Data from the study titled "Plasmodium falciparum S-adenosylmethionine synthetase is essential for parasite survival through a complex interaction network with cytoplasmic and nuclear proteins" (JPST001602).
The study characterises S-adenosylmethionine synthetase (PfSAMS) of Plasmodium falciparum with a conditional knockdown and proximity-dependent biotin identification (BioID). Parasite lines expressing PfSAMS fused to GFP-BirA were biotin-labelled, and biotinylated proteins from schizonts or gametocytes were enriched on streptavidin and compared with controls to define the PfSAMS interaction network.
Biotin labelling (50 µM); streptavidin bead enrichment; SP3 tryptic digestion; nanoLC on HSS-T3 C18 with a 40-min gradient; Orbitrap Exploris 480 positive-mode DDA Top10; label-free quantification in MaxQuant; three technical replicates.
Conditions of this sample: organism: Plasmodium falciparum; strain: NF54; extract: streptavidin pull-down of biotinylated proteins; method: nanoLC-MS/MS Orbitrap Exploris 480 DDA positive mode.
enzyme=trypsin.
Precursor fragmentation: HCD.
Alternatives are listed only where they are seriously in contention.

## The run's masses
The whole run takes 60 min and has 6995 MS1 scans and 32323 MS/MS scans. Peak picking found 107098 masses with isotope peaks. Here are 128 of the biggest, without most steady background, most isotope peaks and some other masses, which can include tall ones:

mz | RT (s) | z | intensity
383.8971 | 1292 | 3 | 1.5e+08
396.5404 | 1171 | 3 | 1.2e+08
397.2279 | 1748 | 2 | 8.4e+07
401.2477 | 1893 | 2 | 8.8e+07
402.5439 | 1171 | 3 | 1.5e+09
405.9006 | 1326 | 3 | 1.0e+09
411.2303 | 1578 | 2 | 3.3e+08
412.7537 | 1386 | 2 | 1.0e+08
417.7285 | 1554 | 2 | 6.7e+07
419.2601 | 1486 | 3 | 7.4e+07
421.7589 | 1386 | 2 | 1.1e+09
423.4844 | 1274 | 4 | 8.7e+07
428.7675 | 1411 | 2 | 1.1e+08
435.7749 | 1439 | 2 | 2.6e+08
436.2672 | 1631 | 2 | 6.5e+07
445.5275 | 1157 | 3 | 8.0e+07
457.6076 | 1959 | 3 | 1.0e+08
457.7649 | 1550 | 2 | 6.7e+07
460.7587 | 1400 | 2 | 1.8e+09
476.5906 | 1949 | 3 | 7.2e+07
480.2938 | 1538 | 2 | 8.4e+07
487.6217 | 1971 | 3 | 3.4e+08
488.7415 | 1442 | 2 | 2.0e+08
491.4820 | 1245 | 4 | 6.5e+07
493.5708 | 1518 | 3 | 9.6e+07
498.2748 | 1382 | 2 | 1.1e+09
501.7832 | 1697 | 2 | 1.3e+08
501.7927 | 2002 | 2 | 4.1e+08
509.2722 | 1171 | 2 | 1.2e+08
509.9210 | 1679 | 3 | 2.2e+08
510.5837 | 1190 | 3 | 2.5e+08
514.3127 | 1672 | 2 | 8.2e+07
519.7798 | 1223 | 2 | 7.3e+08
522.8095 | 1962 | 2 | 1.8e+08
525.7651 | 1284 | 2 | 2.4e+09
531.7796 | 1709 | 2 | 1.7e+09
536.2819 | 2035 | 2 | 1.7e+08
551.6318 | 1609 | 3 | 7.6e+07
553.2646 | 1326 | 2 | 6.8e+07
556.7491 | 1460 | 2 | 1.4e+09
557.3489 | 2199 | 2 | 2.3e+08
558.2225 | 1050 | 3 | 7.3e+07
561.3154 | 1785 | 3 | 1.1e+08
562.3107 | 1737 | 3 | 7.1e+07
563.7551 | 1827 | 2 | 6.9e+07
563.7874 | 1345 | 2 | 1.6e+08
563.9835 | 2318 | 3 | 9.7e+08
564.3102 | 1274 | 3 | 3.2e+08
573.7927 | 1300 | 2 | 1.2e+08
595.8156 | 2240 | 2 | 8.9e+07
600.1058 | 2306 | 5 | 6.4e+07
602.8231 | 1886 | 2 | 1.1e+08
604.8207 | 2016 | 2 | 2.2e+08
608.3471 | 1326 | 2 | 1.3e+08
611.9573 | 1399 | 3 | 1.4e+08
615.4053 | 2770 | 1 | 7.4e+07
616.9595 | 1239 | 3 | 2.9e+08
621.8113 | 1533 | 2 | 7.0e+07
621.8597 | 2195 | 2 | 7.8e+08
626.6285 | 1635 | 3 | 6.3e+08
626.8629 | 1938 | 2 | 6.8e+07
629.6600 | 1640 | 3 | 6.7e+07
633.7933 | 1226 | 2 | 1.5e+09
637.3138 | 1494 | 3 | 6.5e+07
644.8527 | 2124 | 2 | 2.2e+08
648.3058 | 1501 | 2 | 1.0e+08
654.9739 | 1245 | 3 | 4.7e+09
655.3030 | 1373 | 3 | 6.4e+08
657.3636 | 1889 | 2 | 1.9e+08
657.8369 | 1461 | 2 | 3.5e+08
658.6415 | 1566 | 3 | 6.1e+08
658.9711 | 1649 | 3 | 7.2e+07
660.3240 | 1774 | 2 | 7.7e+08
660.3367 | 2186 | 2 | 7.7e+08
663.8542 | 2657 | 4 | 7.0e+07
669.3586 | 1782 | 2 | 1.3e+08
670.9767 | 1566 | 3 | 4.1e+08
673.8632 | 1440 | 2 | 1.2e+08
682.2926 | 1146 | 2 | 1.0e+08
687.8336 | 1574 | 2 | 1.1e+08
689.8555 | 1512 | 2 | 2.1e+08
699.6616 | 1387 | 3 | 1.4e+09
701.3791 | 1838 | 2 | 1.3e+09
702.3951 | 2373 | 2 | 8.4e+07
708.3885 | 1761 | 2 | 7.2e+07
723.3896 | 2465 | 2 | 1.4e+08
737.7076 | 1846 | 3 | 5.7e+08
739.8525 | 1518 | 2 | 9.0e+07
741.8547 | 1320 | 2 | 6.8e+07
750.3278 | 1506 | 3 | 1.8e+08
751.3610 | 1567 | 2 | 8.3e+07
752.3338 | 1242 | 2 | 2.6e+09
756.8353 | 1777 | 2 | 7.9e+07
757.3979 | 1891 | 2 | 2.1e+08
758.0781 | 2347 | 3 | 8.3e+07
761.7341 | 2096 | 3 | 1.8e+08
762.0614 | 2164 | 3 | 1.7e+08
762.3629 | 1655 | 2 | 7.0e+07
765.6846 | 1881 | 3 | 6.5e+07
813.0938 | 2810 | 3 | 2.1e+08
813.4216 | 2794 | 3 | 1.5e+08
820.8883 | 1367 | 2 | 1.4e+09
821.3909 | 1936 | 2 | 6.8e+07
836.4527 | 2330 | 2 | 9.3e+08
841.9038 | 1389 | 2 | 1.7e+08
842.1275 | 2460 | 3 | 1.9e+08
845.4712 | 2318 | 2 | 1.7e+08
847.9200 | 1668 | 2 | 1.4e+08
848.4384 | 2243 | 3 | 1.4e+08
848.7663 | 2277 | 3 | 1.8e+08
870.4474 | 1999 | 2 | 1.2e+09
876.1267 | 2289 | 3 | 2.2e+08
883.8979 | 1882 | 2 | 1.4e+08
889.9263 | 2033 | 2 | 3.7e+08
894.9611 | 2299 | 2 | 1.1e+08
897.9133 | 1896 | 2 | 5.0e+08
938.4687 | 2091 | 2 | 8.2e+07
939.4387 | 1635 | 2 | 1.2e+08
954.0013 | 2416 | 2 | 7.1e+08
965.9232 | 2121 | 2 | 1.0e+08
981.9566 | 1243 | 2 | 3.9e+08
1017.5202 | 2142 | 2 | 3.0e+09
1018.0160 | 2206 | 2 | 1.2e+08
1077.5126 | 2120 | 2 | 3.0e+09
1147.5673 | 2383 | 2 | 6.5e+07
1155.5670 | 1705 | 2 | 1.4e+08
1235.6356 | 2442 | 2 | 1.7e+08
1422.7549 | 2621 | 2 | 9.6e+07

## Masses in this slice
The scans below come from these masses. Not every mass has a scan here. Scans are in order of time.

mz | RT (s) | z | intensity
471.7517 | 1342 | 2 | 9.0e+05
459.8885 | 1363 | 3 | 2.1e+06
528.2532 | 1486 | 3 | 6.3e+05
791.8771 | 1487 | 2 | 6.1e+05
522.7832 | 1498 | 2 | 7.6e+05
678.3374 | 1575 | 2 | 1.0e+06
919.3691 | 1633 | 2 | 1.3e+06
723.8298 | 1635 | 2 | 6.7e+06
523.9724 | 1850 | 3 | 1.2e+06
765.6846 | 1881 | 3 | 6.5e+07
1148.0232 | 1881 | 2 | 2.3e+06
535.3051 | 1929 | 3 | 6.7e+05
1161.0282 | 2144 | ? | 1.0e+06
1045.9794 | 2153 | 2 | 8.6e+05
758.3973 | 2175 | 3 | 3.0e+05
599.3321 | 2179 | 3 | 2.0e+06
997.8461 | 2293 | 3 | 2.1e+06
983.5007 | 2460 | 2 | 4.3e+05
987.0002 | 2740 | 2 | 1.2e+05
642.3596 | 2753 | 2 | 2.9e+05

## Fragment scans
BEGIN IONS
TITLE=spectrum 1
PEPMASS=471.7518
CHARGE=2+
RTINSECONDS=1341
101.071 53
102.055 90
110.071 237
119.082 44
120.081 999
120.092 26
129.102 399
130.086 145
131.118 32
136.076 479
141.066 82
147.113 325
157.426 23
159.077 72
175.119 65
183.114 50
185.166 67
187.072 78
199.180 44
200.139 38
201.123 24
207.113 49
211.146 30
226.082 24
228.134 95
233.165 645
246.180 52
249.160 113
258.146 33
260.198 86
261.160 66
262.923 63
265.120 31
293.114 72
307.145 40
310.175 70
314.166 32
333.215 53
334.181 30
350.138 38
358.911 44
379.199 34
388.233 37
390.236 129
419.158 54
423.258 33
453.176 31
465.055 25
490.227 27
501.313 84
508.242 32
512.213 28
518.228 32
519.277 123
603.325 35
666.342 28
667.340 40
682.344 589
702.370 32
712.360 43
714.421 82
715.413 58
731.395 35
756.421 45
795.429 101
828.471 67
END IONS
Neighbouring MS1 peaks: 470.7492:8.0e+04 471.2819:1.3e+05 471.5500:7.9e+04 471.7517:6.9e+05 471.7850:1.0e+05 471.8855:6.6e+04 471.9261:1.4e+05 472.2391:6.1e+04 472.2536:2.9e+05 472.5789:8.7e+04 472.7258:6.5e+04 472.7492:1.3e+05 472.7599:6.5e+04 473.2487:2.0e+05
Peptide: FIYEGSVK, confident, 99%
Interpreted peaks:
- imm(F), 120.081
- a2, 233.165
- y6, 682.344
- imm(Y), 136.076
- y1-H2O, 129.102
- y1, 147.113
- y1-NH3, 130.086
- y4, 390.236
- y5, 519.277
- y7, 795.429
- imm(E), 102.055
- internal EG, 187.072
- internal YE, 293.114
- internal EG-CO, 159.077
- b2, 261.160
- y3, 333.215
- y2, 246.180
- internal YEG, 350.138
- internal YE-CO, 265.120

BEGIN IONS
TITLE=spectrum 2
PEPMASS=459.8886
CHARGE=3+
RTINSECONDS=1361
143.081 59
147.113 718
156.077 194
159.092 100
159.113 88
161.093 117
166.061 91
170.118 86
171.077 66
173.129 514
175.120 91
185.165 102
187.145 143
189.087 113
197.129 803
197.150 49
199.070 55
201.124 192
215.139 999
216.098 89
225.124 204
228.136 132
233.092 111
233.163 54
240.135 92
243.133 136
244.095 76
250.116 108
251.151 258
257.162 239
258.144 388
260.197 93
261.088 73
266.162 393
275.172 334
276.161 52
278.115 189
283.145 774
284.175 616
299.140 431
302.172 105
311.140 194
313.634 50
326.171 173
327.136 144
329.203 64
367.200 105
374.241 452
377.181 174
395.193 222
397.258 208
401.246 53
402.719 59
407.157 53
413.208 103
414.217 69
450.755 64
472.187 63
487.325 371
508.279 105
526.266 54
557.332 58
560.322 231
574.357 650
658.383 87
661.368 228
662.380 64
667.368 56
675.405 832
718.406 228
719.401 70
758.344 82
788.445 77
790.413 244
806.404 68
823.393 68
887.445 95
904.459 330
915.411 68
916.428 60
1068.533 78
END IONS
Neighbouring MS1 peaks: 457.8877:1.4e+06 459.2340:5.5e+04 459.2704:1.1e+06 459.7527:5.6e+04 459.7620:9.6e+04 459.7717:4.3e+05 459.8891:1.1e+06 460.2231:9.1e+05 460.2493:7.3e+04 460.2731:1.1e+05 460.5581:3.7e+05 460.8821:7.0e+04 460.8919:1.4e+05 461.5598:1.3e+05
Peptide: FYYNETYIHK, confident, 99%
Interpreted peaks:
- a2, 283.145
- y1, 147.113
- y2, 284.175
- y2-H2O, 266.162
- y7, 904.459
- y6, 790.413
- y4, 560.322
- y5, 661.368
- y3, 397.258
- b2, 311.140
- internal YIH, 414.217
- internal YNE, 407.157

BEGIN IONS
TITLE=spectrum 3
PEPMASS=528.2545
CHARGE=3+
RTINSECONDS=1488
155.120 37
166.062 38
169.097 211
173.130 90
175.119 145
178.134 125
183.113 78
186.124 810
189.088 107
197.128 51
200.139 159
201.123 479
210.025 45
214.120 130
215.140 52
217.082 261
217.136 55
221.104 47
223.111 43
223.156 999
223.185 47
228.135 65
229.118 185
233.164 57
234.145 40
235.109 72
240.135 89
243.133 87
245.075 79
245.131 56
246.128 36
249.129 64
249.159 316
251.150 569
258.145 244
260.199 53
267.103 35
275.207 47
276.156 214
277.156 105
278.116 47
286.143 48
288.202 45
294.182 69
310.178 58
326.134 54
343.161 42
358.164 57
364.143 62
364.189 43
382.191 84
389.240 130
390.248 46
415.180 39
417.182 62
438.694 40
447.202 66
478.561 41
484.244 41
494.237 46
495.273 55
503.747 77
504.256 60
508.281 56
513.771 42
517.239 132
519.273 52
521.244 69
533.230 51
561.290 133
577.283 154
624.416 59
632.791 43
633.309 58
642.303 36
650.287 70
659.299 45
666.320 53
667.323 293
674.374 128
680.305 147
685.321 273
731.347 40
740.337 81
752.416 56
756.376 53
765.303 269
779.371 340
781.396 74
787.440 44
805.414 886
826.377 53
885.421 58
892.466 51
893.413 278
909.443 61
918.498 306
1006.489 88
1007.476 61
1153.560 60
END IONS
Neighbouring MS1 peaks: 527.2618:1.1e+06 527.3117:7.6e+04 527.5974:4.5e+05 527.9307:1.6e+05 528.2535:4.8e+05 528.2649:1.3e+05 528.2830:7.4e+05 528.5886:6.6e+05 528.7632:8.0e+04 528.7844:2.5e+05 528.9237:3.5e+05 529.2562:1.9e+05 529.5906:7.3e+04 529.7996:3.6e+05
Peptide: NVSEFLKDENMEK, confident, 99%
Interpreted peaks:
- a2, 186.124
- y7, 893.413
- y11(2+), 685.321
- y6, 765.303
- y2-H2O, 258.145
- y2, 276.156
- y9(2+), 577.283
- b2, 214.120
- y8, 1006.489
- y8(2+), 503.747
- y5, 650.287
- y4, 521.244
- y7(2+), 447.202
- y9, 1153.560
- y10-H2O(2+), 632.791
- y7-NH3(2+), 438.694
Probable second peptide in the scan: HIMLGDLEK [z=2] - b2 251.150, b3 382.191, y3 389.240, b4 495.273, y5 561.290, b6 667.323, y6 674.374, y7 805.414, y8 918.498

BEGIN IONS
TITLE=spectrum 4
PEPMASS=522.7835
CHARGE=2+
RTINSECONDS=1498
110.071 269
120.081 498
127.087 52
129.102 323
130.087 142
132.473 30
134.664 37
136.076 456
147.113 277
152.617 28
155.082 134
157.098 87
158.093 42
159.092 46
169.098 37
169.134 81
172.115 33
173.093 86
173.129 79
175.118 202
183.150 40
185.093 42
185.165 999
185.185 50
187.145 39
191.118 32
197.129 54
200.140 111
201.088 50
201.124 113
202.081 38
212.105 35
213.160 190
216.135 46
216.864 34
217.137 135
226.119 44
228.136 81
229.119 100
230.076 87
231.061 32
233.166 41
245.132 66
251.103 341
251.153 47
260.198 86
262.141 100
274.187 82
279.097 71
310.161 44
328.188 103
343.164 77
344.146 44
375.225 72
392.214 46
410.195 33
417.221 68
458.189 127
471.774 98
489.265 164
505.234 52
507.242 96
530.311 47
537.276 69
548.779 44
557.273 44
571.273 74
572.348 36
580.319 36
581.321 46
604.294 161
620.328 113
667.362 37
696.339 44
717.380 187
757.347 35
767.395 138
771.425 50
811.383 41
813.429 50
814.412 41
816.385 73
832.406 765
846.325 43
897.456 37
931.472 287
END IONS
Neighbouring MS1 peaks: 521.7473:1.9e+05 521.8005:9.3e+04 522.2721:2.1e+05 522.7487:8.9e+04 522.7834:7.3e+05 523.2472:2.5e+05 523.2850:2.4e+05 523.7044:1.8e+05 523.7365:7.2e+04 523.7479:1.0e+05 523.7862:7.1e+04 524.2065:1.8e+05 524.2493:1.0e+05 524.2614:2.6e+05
Peptide: IVDIDNIDK, confident, 99%
Interpreted peaks:
- a2, 185.165
- y7, 832.406
- y1-H2O, 129.102
- y8, 931.472
- y1, 147.113
- b2, 213.160
- y6, 717.380
- y4, 489.265
- y5, 604.294
- y1-NH3, 130.087
- internal DIDN, 458.189
- b3, 328.188
- y2, 262.141
- internal IDN, 343.164
- y3, 375.225
- internal DID, 344.146

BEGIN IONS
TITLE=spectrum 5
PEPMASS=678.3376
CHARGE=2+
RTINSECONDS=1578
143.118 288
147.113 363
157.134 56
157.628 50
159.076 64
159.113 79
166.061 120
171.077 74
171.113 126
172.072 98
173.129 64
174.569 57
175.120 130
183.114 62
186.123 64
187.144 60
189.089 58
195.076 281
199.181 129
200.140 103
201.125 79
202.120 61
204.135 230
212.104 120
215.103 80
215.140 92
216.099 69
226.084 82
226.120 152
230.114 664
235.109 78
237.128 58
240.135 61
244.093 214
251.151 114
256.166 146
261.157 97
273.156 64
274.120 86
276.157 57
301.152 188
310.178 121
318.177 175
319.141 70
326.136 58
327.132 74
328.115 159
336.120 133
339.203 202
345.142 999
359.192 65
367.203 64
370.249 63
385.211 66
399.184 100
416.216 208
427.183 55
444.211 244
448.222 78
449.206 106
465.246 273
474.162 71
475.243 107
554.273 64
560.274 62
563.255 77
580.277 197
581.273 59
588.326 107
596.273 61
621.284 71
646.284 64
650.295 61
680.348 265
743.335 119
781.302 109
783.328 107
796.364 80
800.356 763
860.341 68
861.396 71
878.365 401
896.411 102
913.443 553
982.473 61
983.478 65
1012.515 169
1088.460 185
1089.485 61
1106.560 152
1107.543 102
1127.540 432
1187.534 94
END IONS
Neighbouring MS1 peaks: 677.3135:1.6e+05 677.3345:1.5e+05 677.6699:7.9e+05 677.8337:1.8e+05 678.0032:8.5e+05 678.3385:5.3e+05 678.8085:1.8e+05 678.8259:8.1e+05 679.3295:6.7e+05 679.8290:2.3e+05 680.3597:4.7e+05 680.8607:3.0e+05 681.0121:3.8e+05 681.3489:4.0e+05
Peptide: no confident match

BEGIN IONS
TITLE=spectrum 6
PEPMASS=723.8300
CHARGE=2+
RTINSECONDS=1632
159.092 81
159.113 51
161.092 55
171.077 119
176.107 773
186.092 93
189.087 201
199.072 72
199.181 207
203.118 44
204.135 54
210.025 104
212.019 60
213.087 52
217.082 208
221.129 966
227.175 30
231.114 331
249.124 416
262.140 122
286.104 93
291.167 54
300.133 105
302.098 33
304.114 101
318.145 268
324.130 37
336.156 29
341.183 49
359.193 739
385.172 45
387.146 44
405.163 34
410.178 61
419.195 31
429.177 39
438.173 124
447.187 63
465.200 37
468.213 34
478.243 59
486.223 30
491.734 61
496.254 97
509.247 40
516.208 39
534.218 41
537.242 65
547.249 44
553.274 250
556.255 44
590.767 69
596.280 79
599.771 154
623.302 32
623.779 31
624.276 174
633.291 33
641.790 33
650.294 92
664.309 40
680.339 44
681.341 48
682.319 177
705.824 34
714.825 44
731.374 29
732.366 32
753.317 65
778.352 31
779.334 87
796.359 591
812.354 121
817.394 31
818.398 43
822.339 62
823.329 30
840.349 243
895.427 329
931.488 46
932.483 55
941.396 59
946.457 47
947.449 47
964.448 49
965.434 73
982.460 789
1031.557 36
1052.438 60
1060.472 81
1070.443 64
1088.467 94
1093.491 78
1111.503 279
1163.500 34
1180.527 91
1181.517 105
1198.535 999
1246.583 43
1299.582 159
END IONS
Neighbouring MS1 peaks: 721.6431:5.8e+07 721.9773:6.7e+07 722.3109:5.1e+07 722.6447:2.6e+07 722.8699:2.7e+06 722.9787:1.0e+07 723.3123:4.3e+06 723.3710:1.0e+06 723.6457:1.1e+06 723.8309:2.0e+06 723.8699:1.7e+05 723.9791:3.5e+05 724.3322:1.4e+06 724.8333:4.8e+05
Peptide: FTSESVNEGHPDK, confident, 99%
Interpreted peaks:
- y11, 1198.535
- a2, 221.129
- y9, 982.460
- y3, 359.193
- y7, 796.359
- b2, 249.124
- b2-H2O, 231.114
- y8, 895.427
- y10, 1111.503
- b3-H2O, 318.145
- y5, 553.274
- internal SE, 217.082
- internal TS, 189.087
- y6, 682.319
- y12, 1299.582
- y11(2+), 599.771
- internal NEGH, 438.173
- y2, 262.140
- internal TS-H2O, 171.077
- y11-NH3, 1181.517
- internal SES, 304.114
- y4, 496.254
- b10, 1088.467
- internal SES-H2O, 286.104
- y12(2+), 650.294
- y11-H2O, 1180.527
- y7-NH3, 779.334
- a10, 1060.472
- y10-H2O, 1093.491
- y9-NH3, 965.434
- internal SE-H2O, 199.072
- y11-H2O(2+), 590.767
- b4-H2O, 447.187
- y9(2+), 491.734
- y4-H2O, 478.243
- internal TS-CO, 161.092
- internal PD, 213.087
- y3-H2O, 341.183
- y9-H2O, 964.448
- y10(2+), 556.255
- precursor-H2O(2+), 714.825
- y10-H2O(2+), 547.249
- b5-H2O, 534.218
- y6-H2O, 664.309
- internal EGH, 324.130
- b4, 465.200
- internal TSES, 405.163
- b6-H2O, 633.291
- y7-H2O, 778.352
- b3, 336.156

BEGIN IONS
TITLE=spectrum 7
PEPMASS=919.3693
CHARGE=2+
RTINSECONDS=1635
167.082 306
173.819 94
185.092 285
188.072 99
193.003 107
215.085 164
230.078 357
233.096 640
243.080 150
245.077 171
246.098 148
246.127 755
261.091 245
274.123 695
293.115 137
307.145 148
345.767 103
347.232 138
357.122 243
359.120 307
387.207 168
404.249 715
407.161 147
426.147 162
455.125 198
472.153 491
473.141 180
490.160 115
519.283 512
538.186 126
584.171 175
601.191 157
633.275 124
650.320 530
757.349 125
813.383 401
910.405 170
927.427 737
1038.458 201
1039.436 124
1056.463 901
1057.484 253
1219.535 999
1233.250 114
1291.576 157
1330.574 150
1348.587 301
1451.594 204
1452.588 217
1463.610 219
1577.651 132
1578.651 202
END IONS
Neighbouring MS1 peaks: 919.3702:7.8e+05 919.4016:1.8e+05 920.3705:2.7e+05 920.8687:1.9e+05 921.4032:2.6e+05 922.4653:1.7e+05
Peptide: EMNDEYENYMDGSLK, confident, 99%
Interpreted peaks:
- y10, 1219.535
- y9, 1056.463
- y8, 927.427
- y4, 404.249
- a2, 233.096
- y6, 650.320
- y5, 519.283
- b4-H2O, 472.153
- y7, 813.383
- internal ND, 230.078
- internal NDE, 359.120
- y11, 1348.587
- b2, 261.091
- b3-H2O, 357.122
- y12, 1463.610
- y13 13C, 1578.651
- y9-H2O, 1038.458
- b4-NH3, 473.141
- internal DE, 245.077
- y8-NH3, 910.405
- b5-H2O, 601.191
- y11-H2O, 1330.574
- b2-H2O, 243.080
- internal YEN, 407.161
- y3, 347.232
- internal EY, 293.115
- y13, 1577.651
- y9-NH3, 1039.436
- b4, 490.160

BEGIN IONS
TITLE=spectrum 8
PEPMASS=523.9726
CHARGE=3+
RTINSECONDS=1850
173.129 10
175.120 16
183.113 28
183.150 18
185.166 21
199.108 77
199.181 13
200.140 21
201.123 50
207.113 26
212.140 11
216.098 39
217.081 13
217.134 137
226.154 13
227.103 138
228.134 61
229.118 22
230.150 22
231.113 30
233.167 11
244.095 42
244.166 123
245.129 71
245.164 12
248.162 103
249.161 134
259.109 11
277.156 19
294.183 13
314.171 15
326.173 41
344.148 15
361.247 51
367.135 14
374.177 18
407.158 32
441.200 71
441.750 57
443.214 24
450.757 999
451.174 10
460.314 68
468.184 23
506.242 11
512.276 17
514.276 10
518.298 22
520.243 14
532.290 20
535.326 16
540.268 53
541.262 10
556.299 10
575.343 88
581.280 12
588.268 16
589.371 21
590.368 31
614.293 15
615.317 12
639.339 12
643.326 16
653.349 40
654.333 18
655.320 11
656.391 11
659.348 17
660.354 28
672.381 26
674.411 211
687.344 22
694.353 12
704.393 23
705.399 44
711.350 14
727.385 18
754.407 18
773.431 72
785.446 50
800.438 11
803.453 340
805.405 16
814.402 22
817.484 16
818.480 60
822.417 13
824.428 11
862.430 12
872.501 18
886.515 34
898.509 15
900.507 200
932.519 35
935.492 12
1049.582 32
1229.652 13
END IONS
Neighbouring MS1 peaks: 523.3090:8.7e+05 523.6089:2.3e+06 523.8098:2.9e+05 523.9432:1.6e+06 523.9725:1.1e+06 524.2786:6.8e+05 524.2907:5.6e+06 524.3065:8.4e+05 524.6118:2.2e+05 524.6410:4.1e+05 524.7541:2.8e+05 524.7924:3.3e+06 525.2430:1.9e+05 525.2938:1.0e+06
Peptide: KVLDLESIHFIQK, fairly confident, 90%
Interpreted peaks:
- b7, 785.446
- y5, 672.381
- b9(2+), 518.298
- y7, 872.501
- y4, 535.326
- y10, 1229.652
Probable second peptide in the scan: FPEVDVLTK [z=2] - b2 245.129, y2 248.162, y3 361.247, y4 460.314, y5 575.343, b5 588.268, y6 674.411, y7 803.453, y8 900.507

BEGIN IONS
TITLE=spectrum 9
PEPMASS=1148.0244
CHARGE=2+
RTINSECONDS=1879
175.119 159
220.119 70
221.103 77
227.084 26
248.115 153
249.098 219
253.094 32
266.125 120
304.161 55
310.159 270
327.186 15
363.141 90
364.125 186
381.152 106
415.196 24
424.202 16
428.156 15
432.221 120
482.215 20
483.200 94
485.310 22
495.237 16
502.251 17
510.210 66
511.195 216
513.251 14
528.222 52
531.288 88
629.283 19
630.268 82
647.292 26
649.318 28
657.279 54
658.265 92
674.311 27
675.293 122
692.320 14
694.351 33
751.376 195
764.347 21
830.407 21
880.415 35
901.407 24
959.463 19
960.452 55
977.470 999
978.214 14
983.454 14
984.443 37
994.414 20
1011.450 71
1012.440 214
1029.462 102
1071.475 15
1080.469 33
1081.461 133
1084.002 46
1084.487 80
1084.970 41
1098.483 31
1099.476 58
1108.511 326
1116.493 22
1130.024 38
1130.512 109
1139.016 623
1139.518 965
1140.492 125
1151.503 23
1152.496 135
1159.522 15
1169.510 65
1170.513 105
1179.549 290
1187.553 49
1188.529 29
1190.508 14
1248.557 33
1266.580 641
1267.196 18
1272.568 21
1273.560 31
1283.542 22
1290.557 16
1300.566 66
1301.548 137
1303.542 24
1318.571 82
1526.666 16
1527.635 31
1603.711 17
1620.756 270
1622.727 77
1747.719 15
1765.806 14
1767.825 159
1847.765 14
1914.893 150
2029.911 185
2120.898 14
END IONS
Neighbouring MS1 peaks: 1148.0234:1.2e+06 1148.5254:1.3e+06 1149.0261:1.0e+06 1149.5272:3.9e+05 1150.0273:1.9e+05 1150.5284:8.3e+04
Peptide: QHDFFK[+226.0776]SAMPEGYVQER, fairly confident, 90%
Interpreted peaks:
- y8, 977.470
- precursor-NH3(2+), 1139.518
- y11, 1266.580
- precursor-H2O(2+), 1139.016
- y9, 1108.511
- y10, 1179.549
- y12, 1620.756
- b2-NH3, 249.098
- b4-NH3, 511.195
- b6-NH3, 1012.440
- y6, 751.376
- b3-NH3, 364.125
- y15, 2029.911
- y1, 175.119
- y13, 1767.825
- b2-H2O, 248.115
- y14, 1914.893
- b9-NH3, 1301.548
- b5, 675.293
- b2, 266.125
- y3, 432.221
- b3, 381.152
- b8-NH3, 1170.513
- b6, 1029.462
- b5-NH3, 658.265
- b3-H2O, 363.141
- y4, 531.288
- b9, 1318.571
- b6-H2O, 1011.450
- b4-H2O, 510.210
- b9-H2O, 1300.566
- b8-H2O, 1169.510
- b7-NH3, 1099.476
- y8-NH3, 960.452
- y2, 304.161
- b5-H2O, 657.279
- b4, 528.222
- y16(2+), 1084.002
- y7, 880.415
- y11-H2O, 1248.557
- y5, 694.351
- internal HD, 253.094
- b11-NH3, 1527.635
- b7-H2O, 1098.483
- internal FFK[+226.0776], 649.318
- internal PEGYVQ, 674.311
- a5, 647.292
- y3-NH3, 415.196
- b7, 1116.493
- internal DFFK[+226.0776], 764.347
- y8-H2O, 959.463
- y12-NH3, 1603.711
- internal FK[+226.0776], 502.251
- internal K[+226.0776]SA-H2O, 495.237
- b11-H2O, 1526.666
- b13-NH3, 1747.719
- internal K[+226.0776]SA, 513.251

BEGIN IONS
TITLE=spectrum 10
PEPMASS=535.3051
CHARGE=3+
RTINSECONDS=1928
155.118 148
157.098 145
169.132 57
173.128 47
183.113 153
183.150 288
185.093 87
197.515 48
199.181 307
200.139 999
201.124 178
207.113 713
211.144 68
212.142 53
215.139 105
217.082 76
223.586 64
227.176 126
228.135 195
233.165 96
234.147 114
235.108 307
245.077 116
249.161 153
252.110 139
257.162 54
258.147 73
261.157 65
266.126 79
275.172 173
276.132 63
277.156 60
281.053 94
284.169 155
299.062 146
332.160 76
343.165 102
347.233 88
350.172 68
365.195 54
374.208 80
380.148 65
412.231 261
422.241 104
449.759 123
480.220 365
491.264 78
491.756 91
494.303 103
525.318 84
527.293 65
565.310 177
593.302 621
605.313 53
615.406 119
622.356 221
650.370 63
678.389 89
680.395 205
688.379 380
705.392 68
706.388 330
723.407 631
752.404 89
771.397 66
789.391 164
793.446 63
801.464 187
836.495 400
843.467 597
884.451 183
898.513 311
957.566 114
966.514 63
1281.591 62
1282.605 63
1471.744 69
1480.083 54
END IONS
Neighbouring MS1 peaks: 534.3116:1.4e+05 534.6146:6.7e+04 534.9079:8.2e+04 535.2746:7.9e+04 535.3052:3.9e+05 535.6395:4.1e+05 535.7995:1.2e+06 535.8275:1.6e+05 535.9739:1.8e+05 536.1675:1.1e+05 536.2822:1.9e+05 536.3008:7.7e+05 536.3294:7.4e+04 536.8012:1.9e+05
Peptide: HNIDLLPIYIHGAK, confident, 99%
Interpreted peaks:
- y2-H2O, 200.139
- b5, 593.302
- y6, 688.379
- b4, 480.220
- b6, 706.388
- y8, 898.513
- y4, 412.231
- y7, 801.464
- y2-NH3, 201.124
- a5, 565.310
- y3, 275.172
- b2, 252.110
- y8(2+), 449.759
- a6, 678.389
- y5, 525.318
- internal PIY, 374.208
- internal HGA, 266.126
- y3-NH3, 258.147
- y3-H2O, 257.162
- b3, 365.195

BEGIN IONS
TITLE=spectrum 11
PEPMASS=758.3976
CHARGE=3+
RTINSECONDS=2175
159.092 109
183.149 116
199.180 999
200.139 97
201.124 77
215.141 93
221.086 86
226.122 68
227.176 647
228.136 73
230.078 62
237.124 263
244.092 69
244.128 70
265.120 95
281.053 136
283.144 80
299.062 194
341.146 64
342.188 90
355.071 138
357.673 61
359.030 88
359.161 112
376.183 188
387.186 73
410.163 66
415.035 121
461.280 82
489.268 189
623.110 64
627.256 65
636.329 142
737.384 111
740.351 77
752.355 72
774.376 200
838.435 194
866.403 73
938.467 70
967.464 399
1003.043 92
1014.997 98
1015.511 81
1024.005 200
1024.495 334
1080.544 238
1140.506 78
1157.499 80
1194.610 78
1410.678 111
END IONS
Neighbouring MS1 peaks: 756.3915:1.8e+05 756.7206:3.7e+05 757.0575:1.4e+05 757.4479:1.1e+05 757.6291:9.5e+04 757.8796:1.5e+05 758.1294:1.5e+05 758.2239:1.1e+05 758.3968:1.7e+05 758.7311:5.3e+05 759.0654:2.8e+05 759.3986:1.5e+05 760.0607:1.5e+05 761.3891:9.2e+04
Peptide: ILLGDTLHDTNIETTFLNDK, confident, 99%
Interpreted peaks:
- a2, 199.180
- b2, 227.176
- y8, 967.464
- y9, 1080.544
- y13(2+), 774.376
- y18(2+), 1024.005
- y7, 838.435
- y4, 489.268
- y3, 376.183
- y5, 636.329
- y3-NH3, 359.161
- y6, 737.384
- y12, 1410.678
- y18-H2O(2+), 1014.997
- internal NI-CO, 200.139
- internal TL, 215.141
- y10, 1194.610
- internal NI, 228.136
- internal LGDT, 387.186
- y2-H2O, 244.128
- internal ND, 230.078

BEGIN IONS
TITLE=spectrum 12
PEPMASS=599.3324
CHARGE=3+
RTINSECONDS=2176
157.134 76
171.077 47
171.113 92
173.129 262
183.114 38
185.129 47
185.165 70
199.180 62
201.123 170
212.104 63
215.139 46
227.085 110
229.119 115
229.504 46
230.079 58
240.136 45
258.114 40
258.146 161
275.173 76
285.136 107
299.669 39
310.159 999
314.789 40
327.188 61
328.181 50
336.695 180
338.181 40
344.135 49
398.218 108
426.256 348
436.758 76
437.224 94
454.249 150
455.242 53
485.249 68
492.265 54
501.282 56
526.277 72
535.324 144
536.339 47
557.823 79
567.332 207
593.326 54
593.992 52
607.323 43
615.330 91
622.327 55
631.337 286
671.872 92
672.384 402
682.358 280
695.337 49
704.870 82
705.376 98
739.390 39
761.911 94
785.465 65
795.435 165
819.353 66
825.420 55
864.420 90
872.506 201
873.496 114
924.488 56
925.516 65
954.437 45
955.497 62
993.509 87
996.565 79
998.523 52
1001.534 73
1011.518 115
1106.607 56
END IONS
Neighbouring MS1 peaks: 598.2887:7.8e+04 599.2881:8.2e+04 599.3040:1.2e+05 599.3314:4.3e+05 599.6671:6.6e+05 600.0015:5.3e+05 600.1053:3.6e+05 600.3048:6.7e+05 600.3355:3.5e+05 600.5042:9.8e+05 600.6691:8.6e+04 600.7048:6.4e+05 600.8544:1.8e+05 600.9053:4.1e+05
Peptide: no confident match

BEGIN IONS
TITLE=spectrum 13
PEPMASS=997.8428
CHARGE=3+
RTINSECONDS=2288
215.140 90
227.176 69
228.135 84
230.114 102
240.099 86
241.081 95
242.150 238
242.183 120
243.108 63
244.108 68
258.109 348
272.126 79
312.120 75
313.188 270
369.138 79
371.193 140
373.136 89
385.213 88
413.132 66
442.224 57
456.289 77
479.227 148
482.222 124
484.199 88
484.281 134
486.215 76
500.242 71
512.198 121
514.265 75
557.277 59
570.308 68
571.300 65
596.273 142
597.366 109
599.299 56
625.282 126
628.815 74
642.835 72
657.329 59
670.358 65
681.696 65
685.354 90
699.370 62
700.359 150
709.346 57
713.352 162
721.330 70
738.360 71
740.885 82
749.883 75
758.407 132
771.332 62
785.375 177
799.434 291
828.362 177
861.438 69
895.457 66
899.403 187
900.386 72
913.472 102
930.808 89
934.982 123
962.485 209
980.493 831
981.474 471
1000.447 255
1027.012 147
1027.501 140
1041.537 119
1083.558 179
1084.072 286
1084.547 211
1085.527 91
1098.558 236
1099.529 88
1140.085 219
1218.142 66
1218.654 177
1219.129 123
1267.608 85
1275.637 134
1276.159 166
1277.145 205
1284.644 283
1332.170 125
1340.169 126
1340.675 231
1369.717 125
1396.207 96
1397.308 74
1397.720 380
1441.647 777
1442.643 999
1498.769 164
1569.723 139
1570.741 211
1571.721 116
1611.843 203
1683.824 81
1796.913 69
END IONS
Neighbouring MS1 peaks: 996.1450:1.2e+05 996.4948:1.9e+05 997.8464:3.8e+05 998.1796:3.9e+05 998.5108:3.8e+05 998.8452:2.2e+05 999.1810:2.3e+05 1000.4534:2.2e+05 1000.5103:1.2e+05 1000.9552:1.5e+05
Peptide: ALQEN[+0.9840]GVLLEGALLKPNMVTAGYEC[+57.0215]TAK, confident, 98%
Interpreted peaks:
- y13 13C, 1442.643
- y13, 1441.647
- internal EGA, 258.109
- b3, 313.188
- y9, 1000.447
- internal GAL, 242.150
- y25(2+) 13C, 1340.675
- y21(2+), 1140.085
- y18(2+), 962.485
- y8, 899.403
- y20(2+), 1083.558
- y23(2+) 13C, 1218.654
- y14(2+), 785.375
- y7, 828.362
- b7, 713.352
- y4, 479.227
- y19(2+), 1027.012
- b6-H2O, 596.273
- internal LQE, 371.193
- y14, 1569.723
- y24(2+), 1275.637
- y25(2+), 1340.169
- internal TAG, 230.114
- a7, 685.354
- internal QEN[+0.9840], 373.136
- y10, 1099.529
- internal EGA-H2O, 240.099
- internal N[+0.9840]GV, 272.126
- y13(2+), 721.330
- y23(2+), 1218.142
- y6, 771.332
- b4, 442.224

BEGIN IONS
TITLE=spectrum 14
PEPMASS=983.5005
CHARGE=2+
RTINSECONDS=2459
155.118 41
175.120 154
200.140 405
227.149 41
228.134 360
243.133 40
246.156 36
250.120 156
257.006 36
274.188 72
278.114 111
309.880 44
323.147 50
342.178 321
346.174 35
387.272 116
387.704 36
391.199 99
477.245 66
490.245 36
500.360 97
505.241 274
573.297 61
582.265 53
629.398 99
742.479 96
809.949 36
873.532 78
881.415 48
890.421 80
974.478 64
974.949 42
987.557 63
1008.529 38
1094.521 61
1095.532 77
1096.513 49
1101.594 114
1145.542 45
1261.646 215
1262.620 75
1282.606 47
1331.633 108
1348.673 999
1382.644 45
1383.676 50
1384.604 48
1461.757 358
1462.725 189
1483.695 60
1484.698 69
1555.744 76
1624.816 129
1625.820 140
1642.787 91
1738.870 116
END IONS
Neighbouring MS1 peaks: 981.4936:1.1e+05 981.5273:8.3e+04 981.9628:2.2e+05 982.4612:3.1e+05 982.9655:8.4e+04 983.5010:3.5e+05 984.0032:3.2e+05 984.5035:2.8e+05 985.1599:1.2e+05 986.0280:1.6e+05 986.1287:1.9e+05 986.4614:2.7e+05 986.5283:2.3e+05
Peptide: NINYISC[+57.0215]NNMIEILVR, confident, 99%
Interpreted peaks:
- y11, 1348.673
- a2, 200.140
- b2, 228.134
- y12, 1461.757
- b3, 342.178
- b4, 505.241
- y10, 1261.646
- internal NY-CO, 250.120
- y1, 175.120
- y13 13C, 1625.820
- y13, 1624.816
- y14, 1738.870
- y3, 387.272
- y9, 1101.594
- internal NY, 278.114
- y11-NH3, 1331.633
- y5, 629.398
- internal INY, 391.199
- y4, 500.360
- y6, 742.479
- y7, 873.532
- y2, 274.188
- a4, 477.245
- precursor-H2O(2+), 974.478
- y8, 987.557
- internal IE, 243.133

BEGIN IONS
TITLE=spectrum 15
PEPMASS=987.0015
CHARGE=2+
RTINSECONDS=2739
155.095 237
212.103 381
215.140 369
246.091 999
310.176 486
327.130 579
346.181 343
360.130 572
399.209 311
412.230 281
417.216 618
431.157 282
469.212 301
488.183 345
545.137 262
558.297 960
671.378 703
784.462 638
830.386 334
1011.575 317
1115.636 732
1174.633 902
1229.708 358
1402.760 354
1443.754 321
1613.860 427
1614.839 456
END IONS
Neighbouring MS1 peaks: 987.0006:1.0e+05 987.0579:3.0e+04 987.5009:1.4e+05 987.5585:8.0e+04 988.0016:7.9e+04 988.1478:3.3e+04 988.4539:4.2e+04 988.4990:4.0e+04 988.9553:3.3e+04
Peptide: MNNPNDIYNILITFYK, confident, 99%
Interpreted peaks:
- b2, 246.091
- y4, 558.297
- y5, 671.378
- y6, 784.462
- internal PND, 327.130
- b3, 360.130
- y2, 310.176
- y13, 1613.860
- internal NP, 212.103
- internal IT, 215.140
- y11, 1402.760

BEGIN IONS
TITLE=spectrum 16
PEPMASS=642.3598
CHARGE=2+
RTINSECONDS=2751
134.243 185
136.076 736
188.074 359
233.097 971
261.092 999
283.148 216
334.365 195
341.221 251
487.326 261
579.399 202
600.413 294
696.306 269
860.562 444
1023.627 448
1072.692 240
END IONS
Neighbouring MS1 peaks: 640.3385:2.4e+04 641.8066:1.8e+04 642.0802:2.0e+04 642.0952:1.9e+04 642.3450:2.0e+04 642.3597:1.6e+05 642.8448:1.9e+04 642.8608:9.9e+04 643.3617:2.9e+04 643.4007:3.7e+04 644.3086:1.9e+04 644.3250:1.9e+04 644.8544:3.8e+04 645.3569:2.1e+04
Peptide: MEYFLLNLLK, fairly confident, 90%
Interpreted peaks:
- b2, 261.092
- a2, 233.097
- imm(Y), 136.076
- y8, 1023.627
- y7, 860.562
- y5, 600.413
- y4, 487.326
- internal LLN, 341.221

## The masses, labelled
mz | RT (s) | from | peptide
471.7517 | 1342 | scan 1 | FIYEGSVK
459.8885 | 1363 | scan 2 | FYYNETYIHK
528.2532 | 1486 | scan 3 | NVSEFLKDENMEK
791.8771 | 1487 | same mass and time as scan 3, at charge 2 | NVSEFLKDENMEK
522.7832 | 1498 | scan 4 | IVDIDNIDK
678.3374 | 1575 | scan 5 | unknown
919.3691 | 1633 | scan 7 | EMNDEYENYMDGSLK
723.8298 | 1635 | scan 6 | FTSESVNEGHPDK
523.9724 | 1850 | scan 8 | KVLDLESIHFIQK
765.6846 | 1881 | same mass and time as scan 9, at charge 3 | QHDFFK[+226.0776]SAMPEGYVQER
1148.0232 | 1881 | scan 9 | QHDFFK[+226.0776]SAMPEGYVQER
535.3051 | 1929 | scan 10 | HNIDLLPIYIHGAK
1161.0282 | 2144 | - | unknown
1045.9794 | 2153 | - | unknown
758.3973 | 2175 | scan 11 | ILLGDTLHDTNIETTFLNDK
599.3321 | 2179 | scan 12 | unknown
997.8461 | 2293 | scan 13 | ALQEN[+0.9840]GVLLEGALLKPNMVTAGYEC[+57.0215]TAK
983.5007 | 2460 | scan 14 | NINYISC[+57.0215]NNMIEILVR
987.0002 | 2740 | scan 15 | MNNPNDIYNILITFYK
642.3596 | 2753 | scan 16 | MEYFLLNLLK